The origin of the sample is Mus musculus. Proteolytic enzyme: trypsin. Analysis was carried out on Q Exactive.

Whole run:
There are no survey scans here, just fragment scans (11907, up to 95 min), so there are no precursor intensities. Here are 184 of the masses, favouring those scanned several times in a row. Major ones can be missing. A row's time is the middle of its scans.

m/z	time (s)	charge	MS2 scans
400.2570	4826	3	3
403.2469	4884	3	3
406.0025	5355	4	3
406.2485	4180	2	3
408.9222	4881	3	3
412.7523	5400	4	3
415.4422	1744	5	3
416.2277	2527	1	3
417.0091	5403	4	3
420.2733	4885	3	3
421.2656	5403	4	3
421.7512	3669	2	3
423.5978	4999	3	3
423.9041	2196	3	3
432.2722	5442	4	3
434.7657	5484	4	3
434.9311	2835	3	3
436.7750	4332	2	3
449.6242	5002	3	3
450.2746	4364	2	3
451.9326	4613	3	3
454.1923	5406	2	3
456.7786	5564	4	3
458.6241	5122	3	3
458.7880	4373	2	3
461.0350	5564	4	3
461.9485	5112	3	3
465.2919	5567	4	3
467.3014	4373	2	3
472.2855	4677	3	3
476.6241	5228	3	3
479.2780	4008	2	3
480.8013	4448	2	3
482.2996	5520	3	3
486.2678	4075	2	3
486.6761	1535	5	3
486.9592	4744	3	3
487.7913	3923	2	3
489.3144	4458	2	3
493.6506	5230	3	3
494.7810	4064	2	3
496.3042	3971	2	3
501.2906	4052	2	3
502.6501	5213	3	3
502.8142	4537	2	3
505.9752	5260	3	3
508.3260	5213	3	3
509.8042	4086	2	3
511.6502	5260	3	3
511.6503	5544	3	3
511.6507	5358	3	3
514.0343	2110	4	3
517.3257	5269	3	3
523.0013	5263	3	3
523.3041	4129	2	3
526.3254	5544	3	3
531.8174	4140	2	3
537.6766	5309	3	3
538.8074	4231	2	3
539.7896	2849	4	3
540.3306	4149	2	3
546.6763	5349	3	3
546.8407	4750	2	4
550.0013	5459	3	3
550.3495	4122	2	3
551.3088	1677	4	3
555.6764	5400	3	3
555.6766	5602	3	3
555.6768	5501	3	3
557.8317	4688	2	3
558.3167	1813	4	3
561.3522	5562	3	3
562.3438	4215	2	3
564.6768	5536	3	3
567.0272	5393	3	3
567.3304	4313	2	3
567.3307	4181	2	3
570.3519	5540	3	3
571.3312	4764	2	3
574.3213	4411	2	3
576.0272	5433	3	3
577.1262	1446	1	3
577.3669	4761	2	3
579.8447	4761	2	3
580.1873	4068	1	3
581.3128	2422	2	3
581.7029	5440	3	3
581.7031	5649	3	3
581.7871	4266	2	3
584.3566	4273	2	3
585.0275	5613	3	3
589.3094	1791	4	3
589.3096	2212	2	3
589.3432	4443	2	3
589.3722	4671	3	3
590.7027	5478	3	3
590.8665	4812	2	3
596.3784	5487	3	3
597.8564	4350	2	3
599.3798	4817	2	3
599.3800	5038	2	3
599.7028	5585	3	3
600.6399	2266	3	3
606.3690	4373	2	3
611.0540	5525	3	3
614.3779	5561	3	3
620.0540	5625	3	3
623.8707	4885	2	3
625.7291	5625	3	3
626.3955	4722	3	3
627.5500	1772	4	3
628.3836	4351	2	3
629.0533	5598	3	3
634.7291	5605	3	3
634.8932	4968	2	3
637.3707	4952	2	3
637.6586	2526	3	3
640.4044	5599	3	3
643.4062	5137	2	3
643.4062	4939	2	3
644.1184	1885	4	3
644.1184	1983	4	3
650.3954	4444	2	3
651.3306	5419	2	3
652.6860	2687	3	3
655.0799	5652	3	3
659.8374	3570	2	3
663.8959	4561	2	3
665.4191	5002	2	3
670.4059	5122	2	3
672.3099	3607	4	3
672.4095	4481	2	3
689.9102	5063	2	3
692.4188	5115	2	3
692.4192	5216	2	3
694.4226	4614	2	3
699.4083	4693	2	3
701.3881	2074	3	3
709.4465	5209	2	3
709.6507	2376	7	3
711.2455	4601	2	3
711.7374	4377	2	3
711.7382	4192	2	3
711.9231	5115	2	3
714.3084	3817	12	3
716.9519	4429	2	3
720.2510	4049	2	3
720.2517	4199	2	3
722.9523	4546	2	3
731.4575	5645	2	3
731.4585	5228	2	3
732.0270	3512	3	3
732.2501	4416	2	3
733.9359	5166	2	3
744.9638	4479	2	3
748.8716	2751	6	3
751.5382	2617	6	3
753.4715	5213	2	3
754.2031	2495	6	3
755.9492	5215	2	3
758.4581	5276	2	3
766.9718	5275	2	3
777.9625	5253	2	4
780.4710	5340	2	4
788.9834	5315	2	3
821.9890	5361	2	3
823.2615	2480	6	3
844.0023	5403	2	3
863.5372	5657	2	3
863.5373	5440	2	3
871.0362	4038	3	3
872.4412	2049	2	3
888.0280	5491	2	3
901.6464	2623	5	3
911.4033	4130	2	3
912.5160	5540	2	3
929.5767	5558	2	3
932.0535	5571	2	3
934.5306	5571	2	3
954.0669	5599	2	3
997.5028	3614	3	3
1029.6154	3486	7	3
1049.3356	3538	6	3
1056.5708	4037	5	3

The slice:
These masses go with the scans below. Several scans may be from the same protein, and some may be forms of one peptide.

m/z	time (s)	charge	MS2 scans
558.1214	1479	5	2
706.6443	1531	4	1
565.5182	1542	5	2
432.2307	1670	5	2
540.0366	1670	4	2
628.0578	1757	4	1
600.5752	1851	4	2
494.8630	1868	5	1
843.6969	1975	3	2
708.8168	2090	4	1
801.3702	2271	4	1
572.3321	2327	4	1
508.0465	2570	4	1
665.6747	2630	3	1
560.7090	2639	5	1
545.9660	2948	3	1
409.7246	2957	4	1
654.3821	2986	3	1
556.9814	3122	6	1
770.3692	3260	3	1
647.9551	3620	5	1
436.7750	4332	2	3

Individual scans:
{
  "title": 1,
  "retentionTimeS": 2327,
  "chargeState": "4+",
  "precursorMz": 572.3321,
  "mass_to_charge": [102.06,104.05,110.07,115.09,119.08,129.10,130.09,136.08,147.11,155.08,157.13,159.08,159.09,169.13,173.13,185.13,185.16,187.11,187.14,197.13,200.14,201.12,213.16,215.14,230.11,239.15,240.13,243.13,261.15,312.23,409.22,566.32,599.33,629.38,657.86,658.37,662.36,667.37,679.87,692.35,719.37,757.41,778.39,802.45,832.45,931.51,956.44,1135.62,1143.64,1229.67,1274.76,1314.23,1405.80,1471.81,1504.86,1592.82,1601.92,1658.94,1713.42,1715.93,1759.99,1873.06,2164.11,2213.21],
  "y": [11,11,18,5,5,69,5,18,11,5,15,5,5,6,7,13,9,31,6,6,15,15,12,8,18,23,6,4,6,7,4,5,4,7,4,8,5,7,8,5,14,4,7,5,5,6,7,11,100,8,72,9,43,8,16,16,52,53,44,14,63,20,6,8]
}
Ion assignments:
* 1274.76 = y10
* 129.10 = y1-H2O
* 1759.99 = y15
* 1658.94 = y14
* 1601.92 = y13
* 1405.80 = y11
* 1873.06 = y16
* 136.08 = immonium Y
* 1504.86 = y12
* 157.13 = a2
* 185.13 = b2
* 102.06 = immonium E
* 147.11 = y1
* 104.05 = immonium M
* 667.37 = b7-H2O
* 130.09 = y1-NH3
Peptide candidates:
  LATQLTGPVMPIRNVYKKEK - fairly high, 90%
Protein: Large ribosomal subunit protein eL13 (Rpl13, P47963)

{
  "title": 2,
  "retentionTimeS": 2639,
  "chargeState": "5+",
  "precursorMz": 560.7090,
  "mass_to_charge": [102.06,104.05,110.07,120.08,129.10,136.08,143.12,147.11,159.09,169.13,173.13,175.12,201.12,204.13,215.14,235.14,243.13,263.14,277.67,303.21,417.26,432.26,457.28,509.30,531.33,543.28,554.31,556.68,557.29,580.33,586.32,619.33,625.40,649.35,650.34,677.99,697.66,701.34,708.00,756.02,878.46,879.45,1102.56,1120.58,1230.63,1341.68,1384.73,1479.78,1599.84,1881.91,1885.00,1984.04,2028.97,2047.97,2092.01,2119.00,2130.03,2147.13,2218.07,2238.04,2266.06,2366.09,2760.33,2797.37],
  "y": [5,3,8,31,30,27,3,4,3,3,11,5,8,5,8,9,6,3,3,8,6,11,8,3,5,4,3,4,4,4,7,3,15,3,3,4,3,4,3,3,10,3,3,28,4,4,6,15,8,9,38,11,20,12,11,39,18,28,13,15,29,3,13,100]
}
Ion assignments:
* 1885.00 = y19
* 129.10 = y1-H2O
* 2147.13 = y21
* 136.08 = immonium Y
* 1984.04 = y20
* 173.13 = a2
* 1599.84 = y16
* 201.12 = b2
* 457.28 = b4
* 586.32 = y6
* 1384.73 = y14
* 204.13 = y2
* 147.11 = y1
* 701.34 = y7
* 277.67 = b5++
Peptide candidates:
  TVKQPVYVADVSKGIVNATKDPDAVGK - fairly high, 90%
Protein: NADH dehydrogenase [ubiquinone] 1 alpha subcomplex subunit 9, mitochondrial (Ndufa9, Q9DC69)

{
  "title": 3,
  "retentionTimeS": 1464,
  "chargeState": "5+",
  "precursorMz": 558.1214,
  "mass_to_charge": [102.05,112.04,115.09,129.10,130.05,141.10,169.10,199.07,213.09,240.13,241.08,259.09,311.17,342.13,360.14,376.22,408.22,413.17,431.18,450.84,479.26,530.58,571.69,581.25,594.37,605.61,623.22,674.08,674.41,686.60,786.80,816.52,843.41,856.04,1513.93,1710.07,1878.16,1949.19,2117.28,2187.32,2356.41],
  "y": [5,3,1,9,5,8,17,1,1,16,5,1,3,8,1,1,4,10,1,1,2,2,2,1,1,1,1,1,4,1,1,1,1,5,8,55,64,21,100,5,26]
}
Ion assignments: no ion series assigned
Peptide candidates: not identified

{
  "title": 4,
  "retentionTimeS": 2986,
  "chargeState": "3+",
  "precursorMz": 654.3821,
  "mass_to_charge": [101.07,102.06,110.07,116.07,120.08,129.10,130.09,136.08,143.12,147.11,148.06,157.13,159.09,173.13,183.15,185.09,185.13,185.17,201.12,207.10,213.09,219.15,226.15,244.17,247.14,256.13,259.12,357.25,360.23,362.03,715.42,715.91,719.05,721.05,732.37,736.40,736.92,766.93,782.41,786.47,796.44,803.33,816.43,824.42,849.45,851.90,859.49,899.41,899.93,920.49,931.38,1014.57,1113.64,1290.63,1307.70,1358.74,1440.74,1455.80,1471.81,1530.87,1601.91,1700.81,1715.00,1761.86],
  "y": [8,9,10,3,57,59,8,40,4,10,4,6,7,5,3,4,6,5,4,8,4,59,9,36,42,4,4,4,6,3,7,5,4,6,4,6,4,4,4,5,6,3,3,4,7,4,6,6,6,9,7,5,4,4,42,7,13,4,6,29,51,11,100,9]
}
Ion assignments:
* 1715.00 = y16
* 129.10 = y1-H2O
* 219.15 = a2
* 120.08 = immonium F
* 1601.91 = y15
* 247.14 = b2
* 244.17 = y2
* 1530.87 = y14
* 147.11 = y1
* 226.15 = y2-H2O
* 130.09 = y1-NH3
* 715.42 = y13++
* 185.13 = IA internal
* 157.13 = IA-CO internal
* 360.23 = b3
* 859.49 = b16++
* 173.13 = IS-CO internal
* 786.47 = y7
* 1014.57 = y9
* 201.12 = IS internal
* 357.25 = y3
* 1113.64 = y10
Peptide candidates:
  FVIATSTKVDISDVKIPK - high, 99%
Protein: Large ribosomal subunit protein eL6 (Rpl6, P47911)

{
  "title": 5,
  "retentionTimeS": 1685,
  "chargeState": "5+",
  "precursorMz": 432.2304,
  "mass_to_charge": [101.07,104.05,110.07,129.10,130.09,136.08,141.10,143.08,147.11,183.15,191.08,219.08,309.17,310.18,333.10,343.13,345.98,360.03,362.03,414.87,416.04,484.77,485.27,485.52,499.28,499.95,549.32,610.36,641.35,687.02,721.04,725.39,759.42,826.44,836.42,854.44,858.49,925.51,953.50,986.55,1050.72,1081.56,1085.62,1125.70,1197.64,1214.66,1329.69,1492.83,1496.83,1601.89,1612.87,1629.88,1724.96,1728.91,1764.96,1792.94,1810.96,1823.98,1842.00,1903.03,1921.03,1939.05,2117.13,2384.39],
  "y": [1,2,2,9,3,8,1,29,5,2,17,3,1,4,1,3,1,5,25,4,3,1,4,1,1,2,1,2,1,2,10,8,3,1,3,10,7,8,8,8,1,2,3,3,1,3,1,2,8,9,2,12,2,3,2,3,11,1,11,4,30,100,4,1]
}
Ion assignments:
* 1939.05 = y16
* 1921.03 = y16-H2O
* 191.08 = a2
* 1842.00 = y15
* 129.10 = y1-H2O
* 725.39 = PIRKDD internal
* 136.08 = immonium Y
* 986.55 = y8
* 858.49 = y7
* 147.11 = y1
* 310.18 = y2
* 485.27 = y8-NH3++
* 1214.66 = y10
* 759.42 = y6
* 1728.91 = y14
* 1085.62 = y9
* 219.08 = b2
* 130.09 = y1-NH3
* 610.36 = PIRKD internal
* 104.05 = immonium M
* 110.07 = immonium H
* 1329.69 = y11
* 1823.98 = y15-H2O
* 1197.64 = y10-NH3
* 101.07 = immonium Q
Peptide candidates:
  SMPIRKDDEVQVVRGHYK - high, 99%
Protein: Large ribosomal subunit protein uL24 (Rpl26, P61255)

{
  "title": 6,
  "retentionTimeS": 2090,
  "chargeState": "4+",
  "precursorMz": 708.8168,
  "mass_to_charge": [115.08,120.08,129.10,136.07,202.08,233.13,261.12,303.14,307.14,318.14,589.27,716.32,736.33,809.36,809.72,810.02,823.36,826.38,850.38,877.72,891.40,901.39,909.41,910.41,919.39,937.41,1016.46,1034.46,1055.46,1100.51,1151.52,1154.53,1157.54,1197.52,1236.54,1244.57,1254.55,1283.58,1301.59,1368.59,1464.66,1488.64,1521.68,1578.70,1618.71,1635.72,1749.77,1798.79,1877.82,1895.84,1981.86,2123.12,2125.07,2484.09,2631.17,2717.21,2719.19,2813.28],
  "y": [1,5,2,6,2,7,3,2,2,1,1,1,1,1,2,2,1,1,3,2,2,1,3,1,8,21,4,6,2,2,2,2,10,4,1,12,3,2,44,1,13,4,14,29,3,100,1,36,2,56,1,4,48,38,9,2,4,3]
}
Ion assignments:
* 1635.72 = y18
* 1895.84 = y20
* 1301.59 = y14
* 2484.09 = y27
* 1798.79 = y19
* 1578.70 = y17
* 937.41 = b11
* 1521.68 = y16
* 1464.66 = y15
* 1244.57 = y13
* 1157.54 = y12
* 2631.17 = y28
* 919.39 = b11-H2O
* 233.13 = PY-CO internal
* 1034.46 = b12
* 136.07 = immonium Y
* 120.08 = immonium F
* 1016.46 = b12-H2O
* 1197.52 = b13
* 850.38 = b10
* 909.41 = a11
* 1254.55 = b14
* 261.12 = PY internal
* 1283.58 = y14-H2O
* 877.72 = y28+++
* 202.08 = b3
* 1100.51 = y11
* 1055.46 = y23-NH3++
* 1877.82 = y20-H2O
* 1368.59 = b16
* 1236.54 = b14-H2O
* 318.14 = PYG internal
* 809.36 = y18-H2O++
Peptide candidates:
  GGSFGGRSSGSPYGGGYGSGGGSGGYGSRRF - fairly high, 90%
Protein: Heterogeneous nuclear ribonucleoprotein A3 (Hnrnpa3, Q8BG05)

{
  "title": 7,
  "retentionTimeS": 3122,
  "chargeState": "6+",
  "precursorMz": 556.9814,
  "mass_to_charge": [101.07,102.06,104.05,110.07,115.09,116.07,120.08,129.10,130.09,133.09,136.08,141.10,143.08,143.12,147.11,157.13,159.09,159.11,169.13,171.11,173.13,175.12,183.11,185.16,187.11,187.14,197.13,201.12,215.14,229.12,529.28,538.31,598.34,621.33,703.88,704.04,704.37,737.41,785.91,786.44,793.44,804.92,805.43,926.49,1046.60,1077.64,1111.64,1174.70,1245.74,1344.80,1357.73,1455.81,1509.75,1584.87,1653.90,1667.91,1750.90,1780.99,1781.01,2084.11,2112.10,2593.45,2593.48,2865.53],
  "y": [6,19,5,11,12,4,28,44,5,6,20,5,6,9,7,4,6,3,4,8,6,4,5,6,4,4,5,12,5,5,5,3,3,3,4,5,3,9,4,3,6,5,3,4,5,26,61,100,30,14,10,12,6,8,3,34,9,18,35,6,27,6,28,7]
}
Ion assignments:
* 1174.70 = y10
* 129.10 = y1-H2O
* 1245.74 = y11
* 120.08 = immonium F
* 1077.64 = y9
* 102.06 = immonium E
* 1344.80 = y12
* 115.09 = a2
* 110.07 = immonium H
* 1750.90 = b15
* 147.11 = y1
* 143.08 = b2
* 159.09 = immonium W
* 130.09 = y1-NH3
Peptide candidates:
  AAVLWELHKPFTIEDIEVAPPKAHEVRIK - fairly high, 90%
Protein: Alcohol dehydrogenase 1 (Adh1, P00329)

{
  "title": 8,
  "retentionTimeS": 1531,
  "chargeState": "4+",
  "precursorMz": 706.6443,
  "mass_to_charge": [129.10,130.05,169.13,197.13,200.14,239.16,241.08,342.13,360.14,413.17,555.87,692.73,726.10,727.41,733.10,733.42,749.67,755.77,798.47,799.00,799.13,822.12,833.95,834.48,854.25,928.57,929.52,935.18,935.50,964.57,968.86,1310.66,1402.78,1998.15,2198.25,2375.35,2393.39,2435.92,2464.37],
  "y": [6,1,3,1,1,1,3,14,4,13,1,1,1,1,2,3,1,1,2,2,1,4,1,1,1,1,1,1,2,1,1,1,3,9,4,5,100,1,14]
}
Ion assignments:
* 2393.39 = y24
* 342.13 = b3-H2O
* 413.17 = b4-H2O
* 1998.15 = y20
* 129.10 = y1-H2O
* 2375.35 = y24-H2O
* 360.14 = b3
* 241.08 = b2-H2O
* 169.13 = PV-CO internal
* 798.47 = y24+++
* 799.00 = y15++
* 733.10 = y22+++
* 197.13 = PV internal
* 928.57 = y18++
* 130.05 = b1
* 200.14 = y2-H2O
Peptide candidates:
  (ac)-SETAPVAQAASTATEKPAAAKKTKKPAK - fairly high, 90%
Protein: Histone H1.1 (H1-1, P43275)

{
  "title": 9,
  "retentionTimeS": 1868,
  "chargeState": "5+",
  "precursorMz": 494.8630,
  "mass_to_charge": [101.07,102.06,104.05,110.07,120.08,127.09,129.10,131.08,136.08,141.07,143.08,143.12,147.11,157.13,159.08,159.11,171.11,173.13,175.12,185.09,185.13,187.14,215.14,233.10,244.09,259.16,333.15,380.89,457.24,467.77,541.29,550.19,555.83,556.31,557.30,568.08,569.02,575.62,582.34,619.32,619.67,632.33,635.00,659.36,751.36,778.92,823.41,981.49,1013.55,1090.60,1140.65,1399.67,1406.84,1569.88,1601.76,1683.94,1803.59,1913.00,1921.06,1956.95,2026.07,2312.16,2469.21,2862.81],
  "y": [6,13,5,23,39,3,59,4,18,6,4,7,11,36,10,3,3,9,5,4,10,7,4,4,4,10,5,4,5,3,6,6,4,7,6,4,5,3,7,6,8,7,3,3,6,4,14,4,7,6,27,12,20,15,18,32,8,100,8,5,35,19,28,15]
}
Ion assignments:
* 1913.00 = y18
* 129.10 = y1-H2O
* 157.13 = a2
* 2026.07 = y19
* 110.07 = immonium H
* 823.41 = y7
* 102.06 = immonium E
* 147.11 = y1
* 185.13 = b2
* 1013.55 = y19++
* 557.30 = y15+++
* 619.32 = y17+++
* 104.05 = immonium M
* 131.08 = y2++
* 244.09 = GGE internal
* 778.92 = y14++
Peptide candidates:
  AIEMLGGELGSKKPVHPNDHVNK - fairly high, 90%
Protein: Fumarate hydratase, mitochondrial (Fh, P97807)

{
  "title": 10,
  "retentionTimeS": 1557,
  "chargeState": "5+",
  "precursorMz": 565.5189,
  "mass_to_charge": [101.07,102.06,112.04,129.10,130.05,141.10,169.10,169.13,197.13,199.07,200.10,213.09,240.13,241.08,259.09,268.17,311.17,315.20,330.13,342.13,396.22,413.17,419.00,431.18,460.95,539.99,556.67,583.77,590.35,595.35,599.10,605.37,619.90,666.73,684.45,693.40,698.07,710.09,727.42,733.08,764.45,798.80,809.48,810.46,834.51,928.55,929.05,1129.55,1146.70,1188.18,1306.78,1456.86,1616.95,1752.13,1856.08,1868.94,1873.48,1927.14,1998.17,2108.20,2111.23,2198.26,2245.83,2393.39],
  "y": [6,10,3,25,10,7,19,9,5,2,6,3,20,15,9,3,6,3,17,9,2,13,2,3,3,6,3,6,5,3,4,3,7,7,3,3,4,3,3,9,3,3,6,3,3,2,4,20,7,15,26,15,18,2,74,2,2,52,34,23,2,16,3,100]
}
Same neutral mass as scan 8, in a different charge state and at about the same time. Recurring here: that scan's b1, y18++, y20, y22+++ and y24.
Ion assignments:
* 2393.39 = y24
* 1856.08 = y18
* 1927.14 = y19
* 1998.17 = y20
* 129.10 = y1-H2O
* 2108.20 = y21-H2O
* 240.13 = PAA internal
* 169.10 = AP internal
* 241.08 = b2-H2O
* 1188.18 = y24-H2O++
* 413.17 = b4-H2O
* 130.05 = b1
* 102.06 = a1
* 733.08 = y22+++
* 169.13 = PV-CO internal
* 342.13 = b3-H2O
* 259.09 = b2
* 141.10 = AP-CO internal
* 619.90 = y12++
* 666.73 = y20+++
* 101.07 = immonium Q
* 200.10 = AQ internal
* 311.17 = PAAA internal
* 590.35 = y17+++
* 197.13 = PV internal
* 268.17 = APV internal
* 834.51 = y16++
* 431.18 = b4
* 315.20 = y3
* 928.55 = y18++
* 396.22 = PVAQ internal
Peptide candidates:
  (ac)-SETAPVAQAASTATEKPAAAKKTKKPAK - fairly high, 90%
Protein: Histone H1.1 (H1-1, P43275)

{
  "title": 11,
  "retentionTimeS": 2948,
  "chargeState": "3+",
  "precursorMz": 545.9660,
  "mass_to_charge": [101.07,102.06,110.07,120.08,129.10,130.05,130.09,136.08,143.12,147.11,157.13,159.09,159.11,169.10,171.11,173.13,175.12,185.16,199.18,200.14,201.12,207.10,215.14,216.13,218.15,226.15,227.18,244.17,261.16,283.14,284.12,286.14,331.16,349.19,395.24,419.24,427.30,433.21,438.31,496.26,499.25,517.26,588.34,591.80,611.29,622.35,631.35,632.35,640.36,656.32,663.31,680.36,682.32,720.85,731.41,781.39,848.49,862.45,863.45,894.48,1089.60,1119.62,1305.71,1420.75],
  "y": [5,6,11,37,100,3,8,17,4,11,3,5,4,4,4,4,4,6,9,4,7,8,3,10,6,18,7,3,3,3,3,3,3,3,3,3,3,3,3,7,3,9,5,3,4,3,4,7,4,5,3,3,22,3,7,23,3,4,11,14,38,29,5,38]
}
Ion assignments:
* 129.10 = y1-H2O
* 1420.75 = y13
* 120.08 = immonium F
* 1119.62 = y10
* 781.39 = y7
* 682.32 = y6
* 226.15 = PK internal
* 894.48 = y8
* 147.11 = y1
* 216.13 = b2
* 517.26 = b5
* 130.09 = y1-NH3
* 496.26 = y4
* 201.12 = y2-NH3
* 218.15 = y2
* 1305.71 = y12
* 171.11 = VA internal
* 200.14 = y2-H2O
* 143.12 = VA-CO internal
* 611.29 = y5
* 499.25 = b5-H2O
* 433.21 = VADF internal
* 286.14 = VAD internal
* 331.16 = b3
* 438.31 = VPKL internal
* 419.24 = b8-H2O++
* 349.19 = y3
Peptide candidates:
  SKDSVPKLVADFMAK - high, 99%
Protein: Alcohol dehydrogenase 1 (Adh1, P00329)

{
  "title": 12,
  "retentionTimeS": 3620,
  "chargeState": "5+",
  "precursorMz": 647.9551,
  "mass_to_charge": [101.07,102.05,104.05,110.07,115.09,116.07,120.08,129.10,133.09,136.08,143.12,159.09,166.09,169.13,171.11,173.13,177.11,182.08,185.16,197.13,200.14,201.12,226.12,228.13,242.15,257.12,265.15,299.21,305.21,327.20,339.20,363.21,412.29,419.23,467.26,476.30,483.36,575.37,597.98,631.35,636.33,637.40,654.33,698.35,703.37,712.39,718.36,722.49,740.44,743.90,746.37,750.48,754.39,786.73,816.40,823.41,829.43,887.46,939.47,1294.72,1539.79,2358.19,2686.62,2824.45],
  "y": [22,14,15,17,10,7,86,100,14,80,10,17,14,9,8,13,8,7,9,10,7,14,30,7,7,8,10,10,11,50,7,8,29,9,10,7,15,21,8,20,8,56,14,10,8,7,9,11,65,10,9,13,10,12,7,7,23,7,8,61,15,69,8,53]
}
Ion assignments:
* 120.08 = immonium F
* 136.08 = immonium Y
* 2358.19 = y20
* 740.44 = y6
* 637.40 = b6
* 2824.45 = y24
* 226.12 = PQ internal
* 412.29 = b4
* 829.43 = y21+++
* 101.07 = immonium Q
* 575.37 = PHKLV internal
* 110.07 = immonium H
* 104.05 = immonium M
* 201.12 = SL internal
* 166.09 = y1
* 173.13 = SL-CO internal
* 750.48 = b7
* 786.73 = y20+++
* 722.49 = a7
* 143.12 = AV-CO internal
* 467.26 = PQLQ internal
* 299.21 = KAV internal
* 197.13 = VP internal
* 265.15 = y2
* 169.13 = VP-CO internal
* 171.11 = AV internal
* 363.21 = PHK internal
* 200.14 = KA internal
* 242.15 = QL internal
* 339.20 = PQL internal
* 476.30 = PHKL internal
Peptide candidates:
  IKAVPQLQGYLRSQFSLTNGMYPHKLVF - fairly high, 90%
Protein: Large ribosomal subunit protein eL6 (Rpl6, P47911)

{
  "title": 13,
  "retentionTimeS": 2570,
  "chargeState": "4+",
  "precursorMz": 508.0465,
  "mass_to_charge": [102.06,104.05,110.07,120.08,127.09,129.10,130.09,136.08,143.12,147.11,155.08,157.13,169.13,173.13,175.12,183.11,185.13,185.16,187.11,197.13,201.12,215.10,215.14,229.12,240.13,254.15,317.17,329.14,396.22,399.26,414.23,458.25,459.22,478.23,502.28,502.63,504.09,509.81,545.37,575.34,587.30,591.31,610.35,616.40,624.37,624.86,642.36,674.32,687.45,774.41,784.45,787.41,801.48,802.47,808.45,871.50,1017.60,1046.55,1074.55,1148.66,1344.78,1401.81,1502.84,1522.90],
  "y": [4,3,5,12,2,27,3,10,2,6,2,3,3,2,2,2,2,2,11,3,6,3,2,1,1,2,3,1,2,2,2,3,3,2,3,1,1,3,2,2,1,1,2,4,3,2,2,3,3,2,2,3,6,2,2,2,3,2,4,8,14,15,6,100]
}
Compared with scan 1, this peptide measures about 257.14 Da lighter. Recurring here: scan 1's b2 and y1. Shifted by that mass: that scan's y10 to 1017.60 (y8 here), y11 to 1148.66 (y9 here), y13 to 1344.78 (y11 here), y14 to 1401.81 (y12 here), y15 to 1502.84 (y13 here).
Ion assignments:
* 129.10 = y1-H2O
* 1401.81 = y12
* 1344.78 = y11
* 136.08 = immonium Y
* 1148.66 = y9
* 1502.84 = y13
* 147.11 = y1
* 130.09 = y1-NH3
* 157.13 = a2
* 104.05 = immonium M
* 1017.60 = y8
* 624.37 = y10++
* 185.13 = b2
* 610.35 = b6-H2O
* 414.23 = b4
* 396.22 = b4-H2O
* 254.15 = GPV internal
Peptide candidates:
  LATQLTGPVMPIRNVYKK - high, 99%
Protein: Large ribosomal subunit protein eL13 (Rpl13, P47963)

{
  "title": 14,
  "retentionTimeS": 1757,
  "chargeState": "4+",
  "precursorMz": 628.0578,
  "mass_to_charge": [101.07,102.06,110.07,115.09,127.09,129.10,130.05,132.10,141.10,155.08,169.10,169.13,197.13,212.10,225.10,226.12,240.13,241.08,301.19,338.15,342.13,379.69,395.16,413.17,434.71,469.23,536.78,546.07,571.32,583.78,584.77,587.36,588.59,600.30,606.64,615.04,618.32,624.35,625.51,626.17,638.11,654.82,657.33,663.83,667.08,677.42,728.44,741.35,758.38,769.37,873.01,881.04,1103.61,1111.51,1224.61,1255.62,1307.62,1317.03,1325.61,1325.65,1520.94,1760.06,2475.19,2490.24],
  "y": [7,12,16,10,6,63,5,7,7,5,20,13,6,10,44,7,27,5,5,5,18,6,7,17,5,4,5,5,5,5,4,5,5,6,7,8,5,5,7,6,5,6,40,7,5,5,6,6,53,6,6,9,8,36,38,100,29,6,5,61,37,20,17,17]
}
Ion assignments:
* 129.10 = y1-H2O
* 1325.65 = b12
* 758.38 = y8
* 225.10 = b2
* 657.33 = y7
* 1224.61 = b11
* 1111.51 = b10
* 1307.62 = b12-H2O
* 110.07 = immonium H
* 102.06 = immonium E
* 226.12 = AGP internal
* 741.35 = y8-NH3
* 600.30 = y6
* 654.82 = b12-NH3++
* 379.69 = y8++
* 618.32 = y19+++
* 583.78 = y13-H2O++
* 301.19 = y3
* 434.71 = y10-H2O++
* 469.23 = y5-NH3
Peptide candidates:
  SHTSEDARLNITPNSGATGNNAGPK - fairly high, 90%
Protein: Protein NDRG1 (Ndrg1, Q62433)

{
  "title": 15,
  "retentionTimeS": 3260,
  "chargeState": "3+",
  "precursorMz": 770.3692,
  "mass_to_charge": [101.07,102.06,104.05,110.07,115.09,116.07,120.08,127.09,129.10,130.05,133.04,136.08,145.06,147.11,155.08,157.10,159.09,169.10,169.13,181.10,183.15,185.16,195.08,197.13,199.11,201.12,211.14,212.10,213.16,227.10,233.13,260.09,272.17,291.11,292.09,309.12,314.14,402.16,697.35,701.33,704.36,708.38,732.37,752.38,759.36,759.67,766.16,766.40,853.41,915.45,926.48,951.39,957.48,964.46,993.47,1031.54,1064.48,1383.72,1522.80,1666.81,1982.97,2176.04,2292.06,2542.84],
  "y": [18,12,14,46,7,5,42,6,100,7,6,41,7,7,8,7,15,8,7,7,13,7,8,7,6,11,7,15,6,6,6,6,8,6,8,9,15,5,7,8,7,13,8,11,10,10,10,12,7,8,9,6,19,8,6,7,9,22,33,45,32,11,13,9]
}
Ion assignments:
* 110.07 = immonium H
* 1666.81 = y15
* 120.08 = immonium F
* 136.08 = immonium Y
* 101.07 = immonium Q
* 314.14 = y3
* 212.10 = b2
* 1064.48 = y10
* 309.12 = b3-NH3
* 701.33 = y7
* 915.45 = y16++
* 195.08 = b2-NH3
* 951.39 = y9
Peptide candidates:
  NPNGPYPYTLKLCFSTAQHAS - fairly high, 90%
Protein: Heterogeneous nuclear ribonucleoprotein L (Hnrnpl, Q8R081)

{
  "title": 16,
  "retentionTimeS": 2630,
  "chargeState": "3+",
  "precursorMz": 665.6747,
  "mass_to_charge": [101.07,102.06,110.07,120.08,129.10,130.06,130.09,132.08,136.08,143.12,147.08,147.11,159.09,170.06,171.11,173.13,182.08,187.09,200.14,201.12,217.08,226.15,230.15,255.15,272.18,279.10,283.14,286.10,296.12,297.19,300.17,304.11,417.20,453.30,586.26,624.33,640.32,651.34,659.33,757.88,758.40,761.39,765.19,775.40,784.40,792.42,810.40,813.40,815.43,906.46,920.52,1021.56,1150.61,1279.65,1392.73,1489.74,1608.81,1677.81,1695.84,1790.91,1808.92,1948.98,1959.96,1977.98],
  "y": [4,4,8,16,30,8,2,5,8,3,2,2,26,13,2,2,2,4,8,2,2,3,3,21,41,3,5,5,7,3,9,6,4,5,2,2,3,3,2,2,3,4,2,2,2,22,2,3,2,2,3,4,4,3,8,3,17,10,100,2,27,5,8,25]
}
Ion assignments:
* 1695.84 = y15
* 272.18 = a2
* 1808.92 = y16
* 159.09 = immonium W
* 792.42 = y7
* 1608.81 = y14
* 1677.81 = y15-H2O
* 300.17 = b2
* 136.08 = immonium Y
* 1392.73 = y12
* 296.12 = y2
* 304.11 = SSE internal
* 286.10 = SSE-H2O internal
* 102.06 = immonium E
* 1021.56 = y9
* 1150.61 = y10
* 761.39 = y13++
* 417.20 = LSSE internal
* 226.15 = KP internal
* 297.19 = KPA internal
* 1279.65 = y11
* 279.10 = y2-NH3
* 640.32 = y11++
* 230.15 = TK internal
* 920.52 = y8
* 201.12 = LS internal
* 173.13 = LS-CO internal
* 217.08 = SE internal
* 775.40 = y7-NH3
* 1790.91 = y16-H2O
* 182.08 = y1
* 624.33 = y5
Peptide candidates:
  WLSSEIEETKPAKTVNY - high, 99%
Protein: NADH dehydrogenase [ubiquinone] 1 alpha subcomplex subunit 9, mitochondrial (Ndufa9, Q9DC69)

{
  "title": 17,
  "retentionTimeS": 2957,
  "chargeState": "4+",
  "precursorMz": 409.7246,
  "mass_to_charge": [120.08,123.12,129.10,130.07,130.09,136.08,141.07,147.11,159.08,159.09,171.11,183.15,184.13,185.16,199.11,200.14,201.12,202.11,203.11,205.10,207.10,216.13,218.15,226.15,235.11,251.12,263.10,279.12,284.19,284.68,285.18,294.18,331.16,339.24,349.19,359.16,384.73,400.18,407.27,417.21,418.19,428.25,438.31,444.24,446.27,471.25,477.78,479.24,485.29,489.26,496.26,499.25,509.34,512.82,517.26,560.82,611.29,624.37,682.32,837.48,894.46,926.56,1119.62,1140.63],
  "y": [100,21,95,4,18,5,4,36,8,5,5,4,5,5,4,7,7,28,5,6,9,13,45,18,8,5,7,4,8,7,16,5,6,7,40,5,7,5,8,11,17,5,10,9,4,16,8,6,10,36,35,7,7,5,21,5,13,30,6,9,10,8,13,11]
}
The same neutral mass as scan 11, at another charge and at about the same time. Recurring here: that scan's b5, y1, y2, y3, y4, y5, y6 and y10.
Ion assignments:
* 120.08 = immonium F
* 129.10 = y1-H2O
* 218.15 = y2
* 349.19 = y3
* 147.11 = y1
* 489.26 = a5
* 496.26 = y4
* 624.37 = PKLVAD internal
* 517.26 = b5
* 130.09 = y1-NH3
* 226.15 = PK internal
* 418.19 = b4
* 216.13 = b2
* 611.29 = y5
* 1119.62 = y10
* 1140.63 = b11
* 438.31 = VPKL internal
* 837.48 = b8-H2O
* 235.11 = DF-CO internal
* 477.78 = b9++
* 339.24 = PKL internal
* 509.34 = PKLVA internal
* 201.12 = y2-NH3
* 499.25 = b5-H2O
* 200.14 = y2-H2O
* 263.10 = DF internal
* 682.32 = y6
* 331.16 = b3
* 479.24 = y4-NH3
* 428.25 = b8++
* 400.18 = b4-H2O
* 251.12 = FM-CO internal
* 171.11 = VA internal
* 279.12 = FM internal
* 199.11 = b2-NH3
Peptide candidates:
  SKDSVPKLVADFMAK - high, 99%
Protein: Alcohol dehydrogenase 1 (Adh1, P00329)

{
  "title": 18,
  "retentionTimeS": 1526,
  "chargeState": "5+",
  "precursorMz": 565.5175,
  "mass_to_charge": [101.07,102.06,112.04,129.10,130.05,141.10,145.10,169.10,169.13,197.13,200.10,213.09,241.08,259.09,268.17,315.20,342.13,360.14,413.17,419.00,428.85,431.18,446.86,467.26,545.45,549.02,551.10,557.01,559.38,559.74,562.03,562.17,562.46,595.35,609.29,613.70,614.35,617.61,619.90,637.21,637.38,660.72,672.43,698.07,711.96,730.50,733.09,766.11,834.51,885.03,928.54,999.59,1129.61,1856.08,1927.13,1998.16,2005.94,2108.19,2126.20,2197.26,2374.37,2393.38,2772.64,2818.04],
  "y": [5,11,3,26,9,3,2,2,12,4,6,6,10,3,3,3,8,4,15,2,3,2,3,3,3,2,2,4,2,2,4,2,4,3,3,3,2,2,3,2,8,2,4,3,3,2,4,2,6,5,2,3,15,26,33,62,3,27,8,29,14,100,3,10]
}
The same neutral mass as scan 8, at another charge and at about the same time. Shared peaks include that scan's b1, b3, y20, y22+++ and y24.
Ion assignments:
* 2393.38 = y24
* 1998.16 = y20
* 1927.13 = y19
* 2197.26 = y22
* 2108.19 = y21-H2O
* 129.10 = y1-H2O
* 1856.08 = y18
* 413.17 = b4-H2O
* 169.13 = PV-CO internal
* 102.06 = a1
* 241.08 = b2-H2O
* 130.05 = b1
* 342.13 = b3-H2O
* 2126.20 = y21
* 834.51 = y16++
* 200.10 = AQ internal
* 885.03 = y17++
* 101.07 = immonium Q
* 360.14 = b3
* 197.13 = PV internal
* 672.43 = y6
* 733.09 = y22+++
* 268.17 = APV internal
* 609.29 = b6-H2O
* 619.90 = y12++
* 315.20 = y3
* 467.26 = PVAQA internal
* 999.59 = y20++
* 259.09 = b2
* 141.10 = AP-CO internal
* 928.54 = y18++
* 169.10 = AP internal
* 766.11 = y23+++
* 431.18 = b4
Peptide candidates:
  (ac)-SETAPVAQAASTATEKPAAAKKTKKPAK - high, 99%
Protein: Histone H1.1 (H1-1, P43275)

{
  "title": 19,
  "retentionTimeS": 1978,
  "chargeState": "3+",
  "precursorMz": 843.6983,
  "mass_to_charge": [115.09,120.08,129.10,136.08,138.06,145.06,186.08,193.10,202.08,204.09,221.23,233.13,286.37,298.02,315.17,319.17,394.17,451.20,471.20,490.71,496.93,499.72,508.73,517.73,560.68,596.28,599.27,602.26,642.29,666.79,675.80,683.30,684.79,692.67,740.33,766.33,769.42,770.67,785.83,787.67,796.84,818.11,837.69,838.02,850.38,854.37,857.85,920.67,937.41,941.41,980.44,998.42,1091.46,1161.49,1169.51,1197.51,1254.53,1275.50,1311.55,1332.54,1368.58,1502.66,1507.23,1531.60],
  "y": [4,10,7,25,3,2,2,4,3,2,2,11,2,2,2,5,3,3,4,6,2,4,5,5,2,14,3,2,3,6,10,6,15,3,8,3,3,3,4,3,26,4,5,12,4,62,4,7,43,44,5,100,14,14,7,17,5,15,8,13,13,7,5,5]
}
Relative to scan 6, the neutral mass is about 303.17 Da lighter. Shared peaks include scan 6's b3, b10, b11, b13, b14 and b16. Moved by the same mass: scan 6's y12 to 854.37 (y10 here), y13 to 941.41 (y11 here), y14 to 998.42 (y12 here), y15 to 1161.49 (y13 here), y18 to 1332.54 (y16 here).
Ion assignments:
* 998.42 = y12
* 854.37 = y10
* 941.41 = y11
* 937.41 = b11
* 796.84 = y18++
* 136.08 = immonium Y
* 1197.51 = b13
* 1275.50 = y15
* 684.79 = b16++
* 596.28 = y6
* 1161.49 = y13
* 1332.54 = y16
* 1368.58 = b16
* 838.02 = precursor-NH3+++
* 120.08 = immonium F
* 675.80 = b16-H2O++
* 740.33 = y8
* 1311.55 = b15
* 666.79 = y16++
* 683.30 = y7
* 490.71 = y12-H2O++
* 319.17 = y3
* 837.69 = precursor-H2O+++
* 1254.53 = b14
* 508.73 = b12-H2O++
* 517.73 = b12++
* 471.20 = y11++
* 850.38 = b10
* 499.72 = y12++
* 785.83 = b18-H2O++
* 857.85 = b20-H2O++
* 599.27 = b13++
* 766.33 = b17++
* 202.08 = b3
* 602.26 = b7-NH3
* 145.06 = GS internal
Peptide candidates:
  GGSFGGRSSGSPYGGGYGSGGGSGGYGSR - high, 99%
Protein: Heterogeneous nuclear ribonucleoprotein A3 (Hnrnpa3, Q8BG05)

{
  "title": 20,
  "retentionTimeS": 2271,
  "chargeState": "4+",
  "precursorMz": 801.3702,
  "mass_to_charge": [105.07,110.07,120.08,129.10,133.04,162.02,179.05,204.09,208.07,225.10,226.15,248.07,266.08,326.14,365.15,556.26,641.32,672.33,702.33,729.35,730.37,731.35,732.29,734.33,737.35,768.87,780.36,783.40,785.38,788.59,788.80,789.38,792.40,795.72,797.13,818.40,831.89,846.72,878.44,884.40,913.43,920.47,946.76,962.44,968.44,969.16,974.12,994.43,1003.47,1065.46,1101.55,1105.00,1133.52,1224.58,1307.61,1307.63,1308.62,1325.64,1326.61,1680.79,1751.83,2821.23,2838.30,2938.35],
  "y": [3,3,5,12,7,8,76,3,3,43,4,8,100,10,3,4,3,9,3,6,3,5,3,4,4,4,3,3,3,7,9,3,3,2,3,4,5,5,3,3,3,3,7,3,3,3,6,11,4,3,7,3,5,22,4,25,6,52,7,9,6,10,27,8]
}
Relative to scan 14, this peptide measures about 693.25 Da heavier. Shared peaks include that scan's b2, b11 and b12. Moved by the same mass: that scan's y3 to 994.43 (y9 here).
Ion assignments:
* 266.08 = y2
* 179.05 = y1
* 1325.64 = b12
* 225.10 = b2
* 2838.30 = b28
* 1307.63 = b12-H2O
* 1224.58 = b11
* 994.43 = y9
* 326.14 = b3
* 2821.23 = b28-NH3
* 1680.79 = b16
* 672.33 = PKSMEV internal
* 248.07 = y2-H2O
* 133.04 = immonium C(cam)
* 946.76 = b28+++
* 1308.62 = b12-NH3
* 1751.83 = b17
* 831.89 = b16-H2O++
* 1133.52 = b23++
* 226.15 = PK internal
* 1003.47 = b20-H2O++
* 768.87 = b14++
* 556.26 = b10++
* 1105.00 = b22++
* 365.15 = y3
* 1065.46 = y10
* 110.07 = immonium H
Peptide candidates:
  SHTSEDARLNITPNSGATGNNAGPKSMEVSC(cam) - fairly high, 90%
Protein: Protein NDRG1 (Ndrg1, Q62433)

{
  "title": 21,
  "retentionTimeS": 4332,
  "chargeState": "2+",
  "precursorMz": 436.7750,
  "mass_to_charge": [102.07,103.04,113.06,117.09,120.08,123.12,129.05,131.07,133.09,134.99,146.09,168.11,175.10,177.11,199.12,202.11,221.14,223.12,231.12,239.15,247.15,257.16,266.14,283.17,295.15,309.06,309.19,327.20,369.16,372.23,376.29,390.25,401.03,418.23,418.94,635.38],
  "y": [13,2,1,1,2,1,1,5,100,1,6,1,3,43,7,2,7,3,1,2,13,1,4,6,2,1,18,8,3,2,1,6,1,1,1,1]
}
Ion assignments: no ion series assigned
Peptide candidates: no confident match

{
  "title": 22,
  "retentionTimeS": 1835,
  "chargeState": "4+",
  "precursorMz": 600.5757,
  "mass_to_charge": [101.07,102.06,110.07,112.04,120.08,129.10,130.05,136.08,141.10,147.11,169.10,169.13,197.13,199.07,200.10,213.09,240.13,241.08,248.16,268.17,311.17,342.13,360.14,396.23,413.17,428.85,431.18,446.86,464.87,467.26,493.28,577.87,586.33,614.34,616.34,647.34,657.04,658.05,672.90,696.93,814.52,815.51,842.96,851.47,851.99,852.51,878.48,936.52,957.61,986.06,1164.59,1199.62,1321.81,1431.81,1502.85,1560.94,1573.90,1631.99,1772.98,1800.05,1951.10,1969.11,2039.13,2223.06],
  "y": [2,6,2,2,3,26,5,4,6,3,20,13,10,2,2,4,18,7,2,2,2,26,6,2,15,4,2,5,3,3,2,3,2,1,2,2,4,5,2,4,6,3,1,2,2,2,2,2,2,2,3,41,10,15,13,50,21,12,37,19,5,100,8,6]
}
Relative to scan 8, the neutral mass is about 424.27 Da lighter. Recurring here: that scan's b1 and b3. Shifted by that mass, divided by the ion's charge: that scan's y20 to 1573.90 (y16 here), y24 to 1969.11 (y20 here), y24+++ to 657.04 (y20+++ here).
Ion assignments:
* 1969.11 = y20
* 1772.98 = y18
* 129.10 = y1-H2O
* 342.13 = b3-H2O
* 1573.90 = y16
* 169.10 = AP internal
* 240.13 = PAA internal
* 413.17 = b4-H2O
* 1431.81 = y14
* 169.13 = PV-CO internal
* 1502.85 = y15
* 197.13 = PV internal
* 241.08 = b2-H2O
* 360.14 = b3
* 814.52 = y8
* 102.06 = a1
* 141.10 = AP-CO internal
* 1951.10 = y20-H2O
* 130.05 = b1
* 657.04 = y20+++
* 467.26 = PVAQA internal
* 147.11 = y1
* 851.47 = y17++
* 936.52 = y19++
* 101.07 = immonium Q
* 200.10 = AQ internal
* 311.17 = PAAA internal
* 268.17 = APV internal
* 878.48 = y18-NH3++
* 431.18 = b4
* 672.90 = y13++
* 396.23 = PVAQ internal
* 248.16 = y2
* 842.96 = y17-NH3++
Peptide candidates:
  (ac)-SETAPVAQAASTATEKPAAAKKTK - high, 99%
Protein: Histone H1.1 (H1-1, P43275)

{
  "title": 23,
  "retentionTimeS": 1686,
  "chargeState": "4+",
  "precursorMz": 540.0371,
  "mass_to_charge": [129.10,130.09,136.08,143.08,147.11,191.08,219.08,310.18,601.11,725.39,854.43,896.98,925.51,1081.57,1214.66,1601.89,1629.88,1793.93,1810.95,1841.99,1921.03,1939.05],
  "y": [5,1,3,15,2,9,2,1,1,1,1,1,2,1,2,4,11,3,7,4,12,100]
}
Same neutral mass as scan 5, in a different charge state and at about the same time. Shared peaks include that scan's b2, y1, y2, y10, y15 and y16.
Ion assignments:
* 1939.05 = y16
* 1921.03 = y16-H2O
* 191.08 = a2
* 129.10 = y1-H2O
* 1841.99 = y15
* 136.08 = immonium Y
* 147.11 = y1
* 219.08 = b2
* 1214.66 = y10
* 725.39 = PIRKDD internal
* 310.18 = y2
* 130.09 = y1-NH3
Peptide candidates:
  SMPIRKDDEVQVVRGHYK - fairly high, 90%
Protein: Large ribosomal subunit protein uL24 (Rpl26, P61255)

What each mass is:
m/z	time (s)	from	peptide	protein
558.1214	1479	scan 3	unlabelled	-
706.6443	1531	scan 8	(ac)-SETAPVAQAASTATEKPAAAKKTKKPAK	H1-1
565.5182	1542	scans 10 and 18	(ac)-SETAPVAQAASTATEKPAAAKKTKKPAK	H1-1
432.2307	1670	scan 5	SMPIRKDDEVQVVRGHYK	Rpl26
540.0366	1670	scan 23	SMPIRKDDEVQVVRGHYK	Rpl26
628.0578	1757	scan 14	SHTSEDARLNITPNSGATGNNAGPK	Ndrg1
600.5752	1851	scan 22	(ac)-SETAPVAQAASTATEKPAAAKKTK	H1-1
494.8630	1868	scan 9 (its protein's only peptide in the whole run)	AIEMLGGELGSKKPVHPNDHVNK	Fh (rests on one peptide)
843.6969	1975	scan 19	GGSFGGRSSGSPYGGGYGSGGGSGGYGSR	Hnrnpa3
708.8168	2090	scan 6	GGSFGGRSSGSPYGGGYGSGGGSGGYGSRRF	Hnrnpa3
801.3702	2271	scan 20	SHTSEDARLNITPNSGATGNNAGPKSMEVSC(cam)	Ndrg1
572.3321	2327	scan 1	LATQLTGPVMPIRNVYKKEK	Rpl13
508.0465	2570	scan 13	LATQLTGPVMPIRNVYKK	Rpl13
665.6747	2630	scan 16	WLSSEIEETKPAKTVNY	Ndufa9
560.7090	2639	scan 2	TVKQPVYVADVSKGIVNATKDPDAVGK	Ndufa9
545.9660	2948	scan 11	SKDSVPKLVADFMAK	Adh1
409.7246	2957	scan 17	SKDSVPKLVADFMAK	Adh1
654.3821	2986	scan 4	FVIATSTKVDISDVKIPK	Rpl6
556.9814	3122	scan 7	AAVLWELHKPFTIEDIEVAPPKAHEVRIK	Adh1
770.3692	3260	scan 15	NPNGPYPYTLKLCFSTAQHAS	Hnrnpl
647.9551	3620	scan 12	IKAVPQLQGYLRSQFSLTNGMYPHKLVF	Rpl6
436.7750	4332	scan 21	probably an ethoxylated polymer, one of a series with steps of C2H4O	-

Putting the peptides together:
- Scans 1 and 13: 2 peptides of Large ribosomal subunit protein eL13 (Rpl13, P47963). These scans cover residues 146-165 of its 211 residues.
- Scans 2 and 16: 2 peptides of NADH dehydrogenase [ubiquinone] 1 alpha subcomplex subunit 9, mitochondrial (Ndufa9, Q9DC69). These scans cover residues 235-261 and 361-377 of its 377 residues.
- Scans 4 and 12: 2 peptides of Large ribosomal subunit protein eL6 (Rpl6, P47911). These scans cover residues 201-218 and 269-296 of its 296 residues.
- Scans 6 and 19: 2 peptides of Heterogeneous nuclear ribonucleoprotein A3 (Hnrnpa3, Q8BG05). These scans cover residues 349-379 of its 379 residues.
- Scans 7, 11 and 17: 2 peptides of Alcohol dehydrogenase 1 (Adh1, P00329). These scans cover residues 12-40 and 325-339 of its 375 residues.
- Scans 8, 10, 18 and 22: 2 peptides of Histone H1.1 (H1-1, P43275). These scans cover residues 2-29 of its 213 residues.
- Scans 14 and 20: 2 peptides of Protein NDRG1 (Ndrg1, Q62433). These scans cover residues 364-394 of its 394 residues.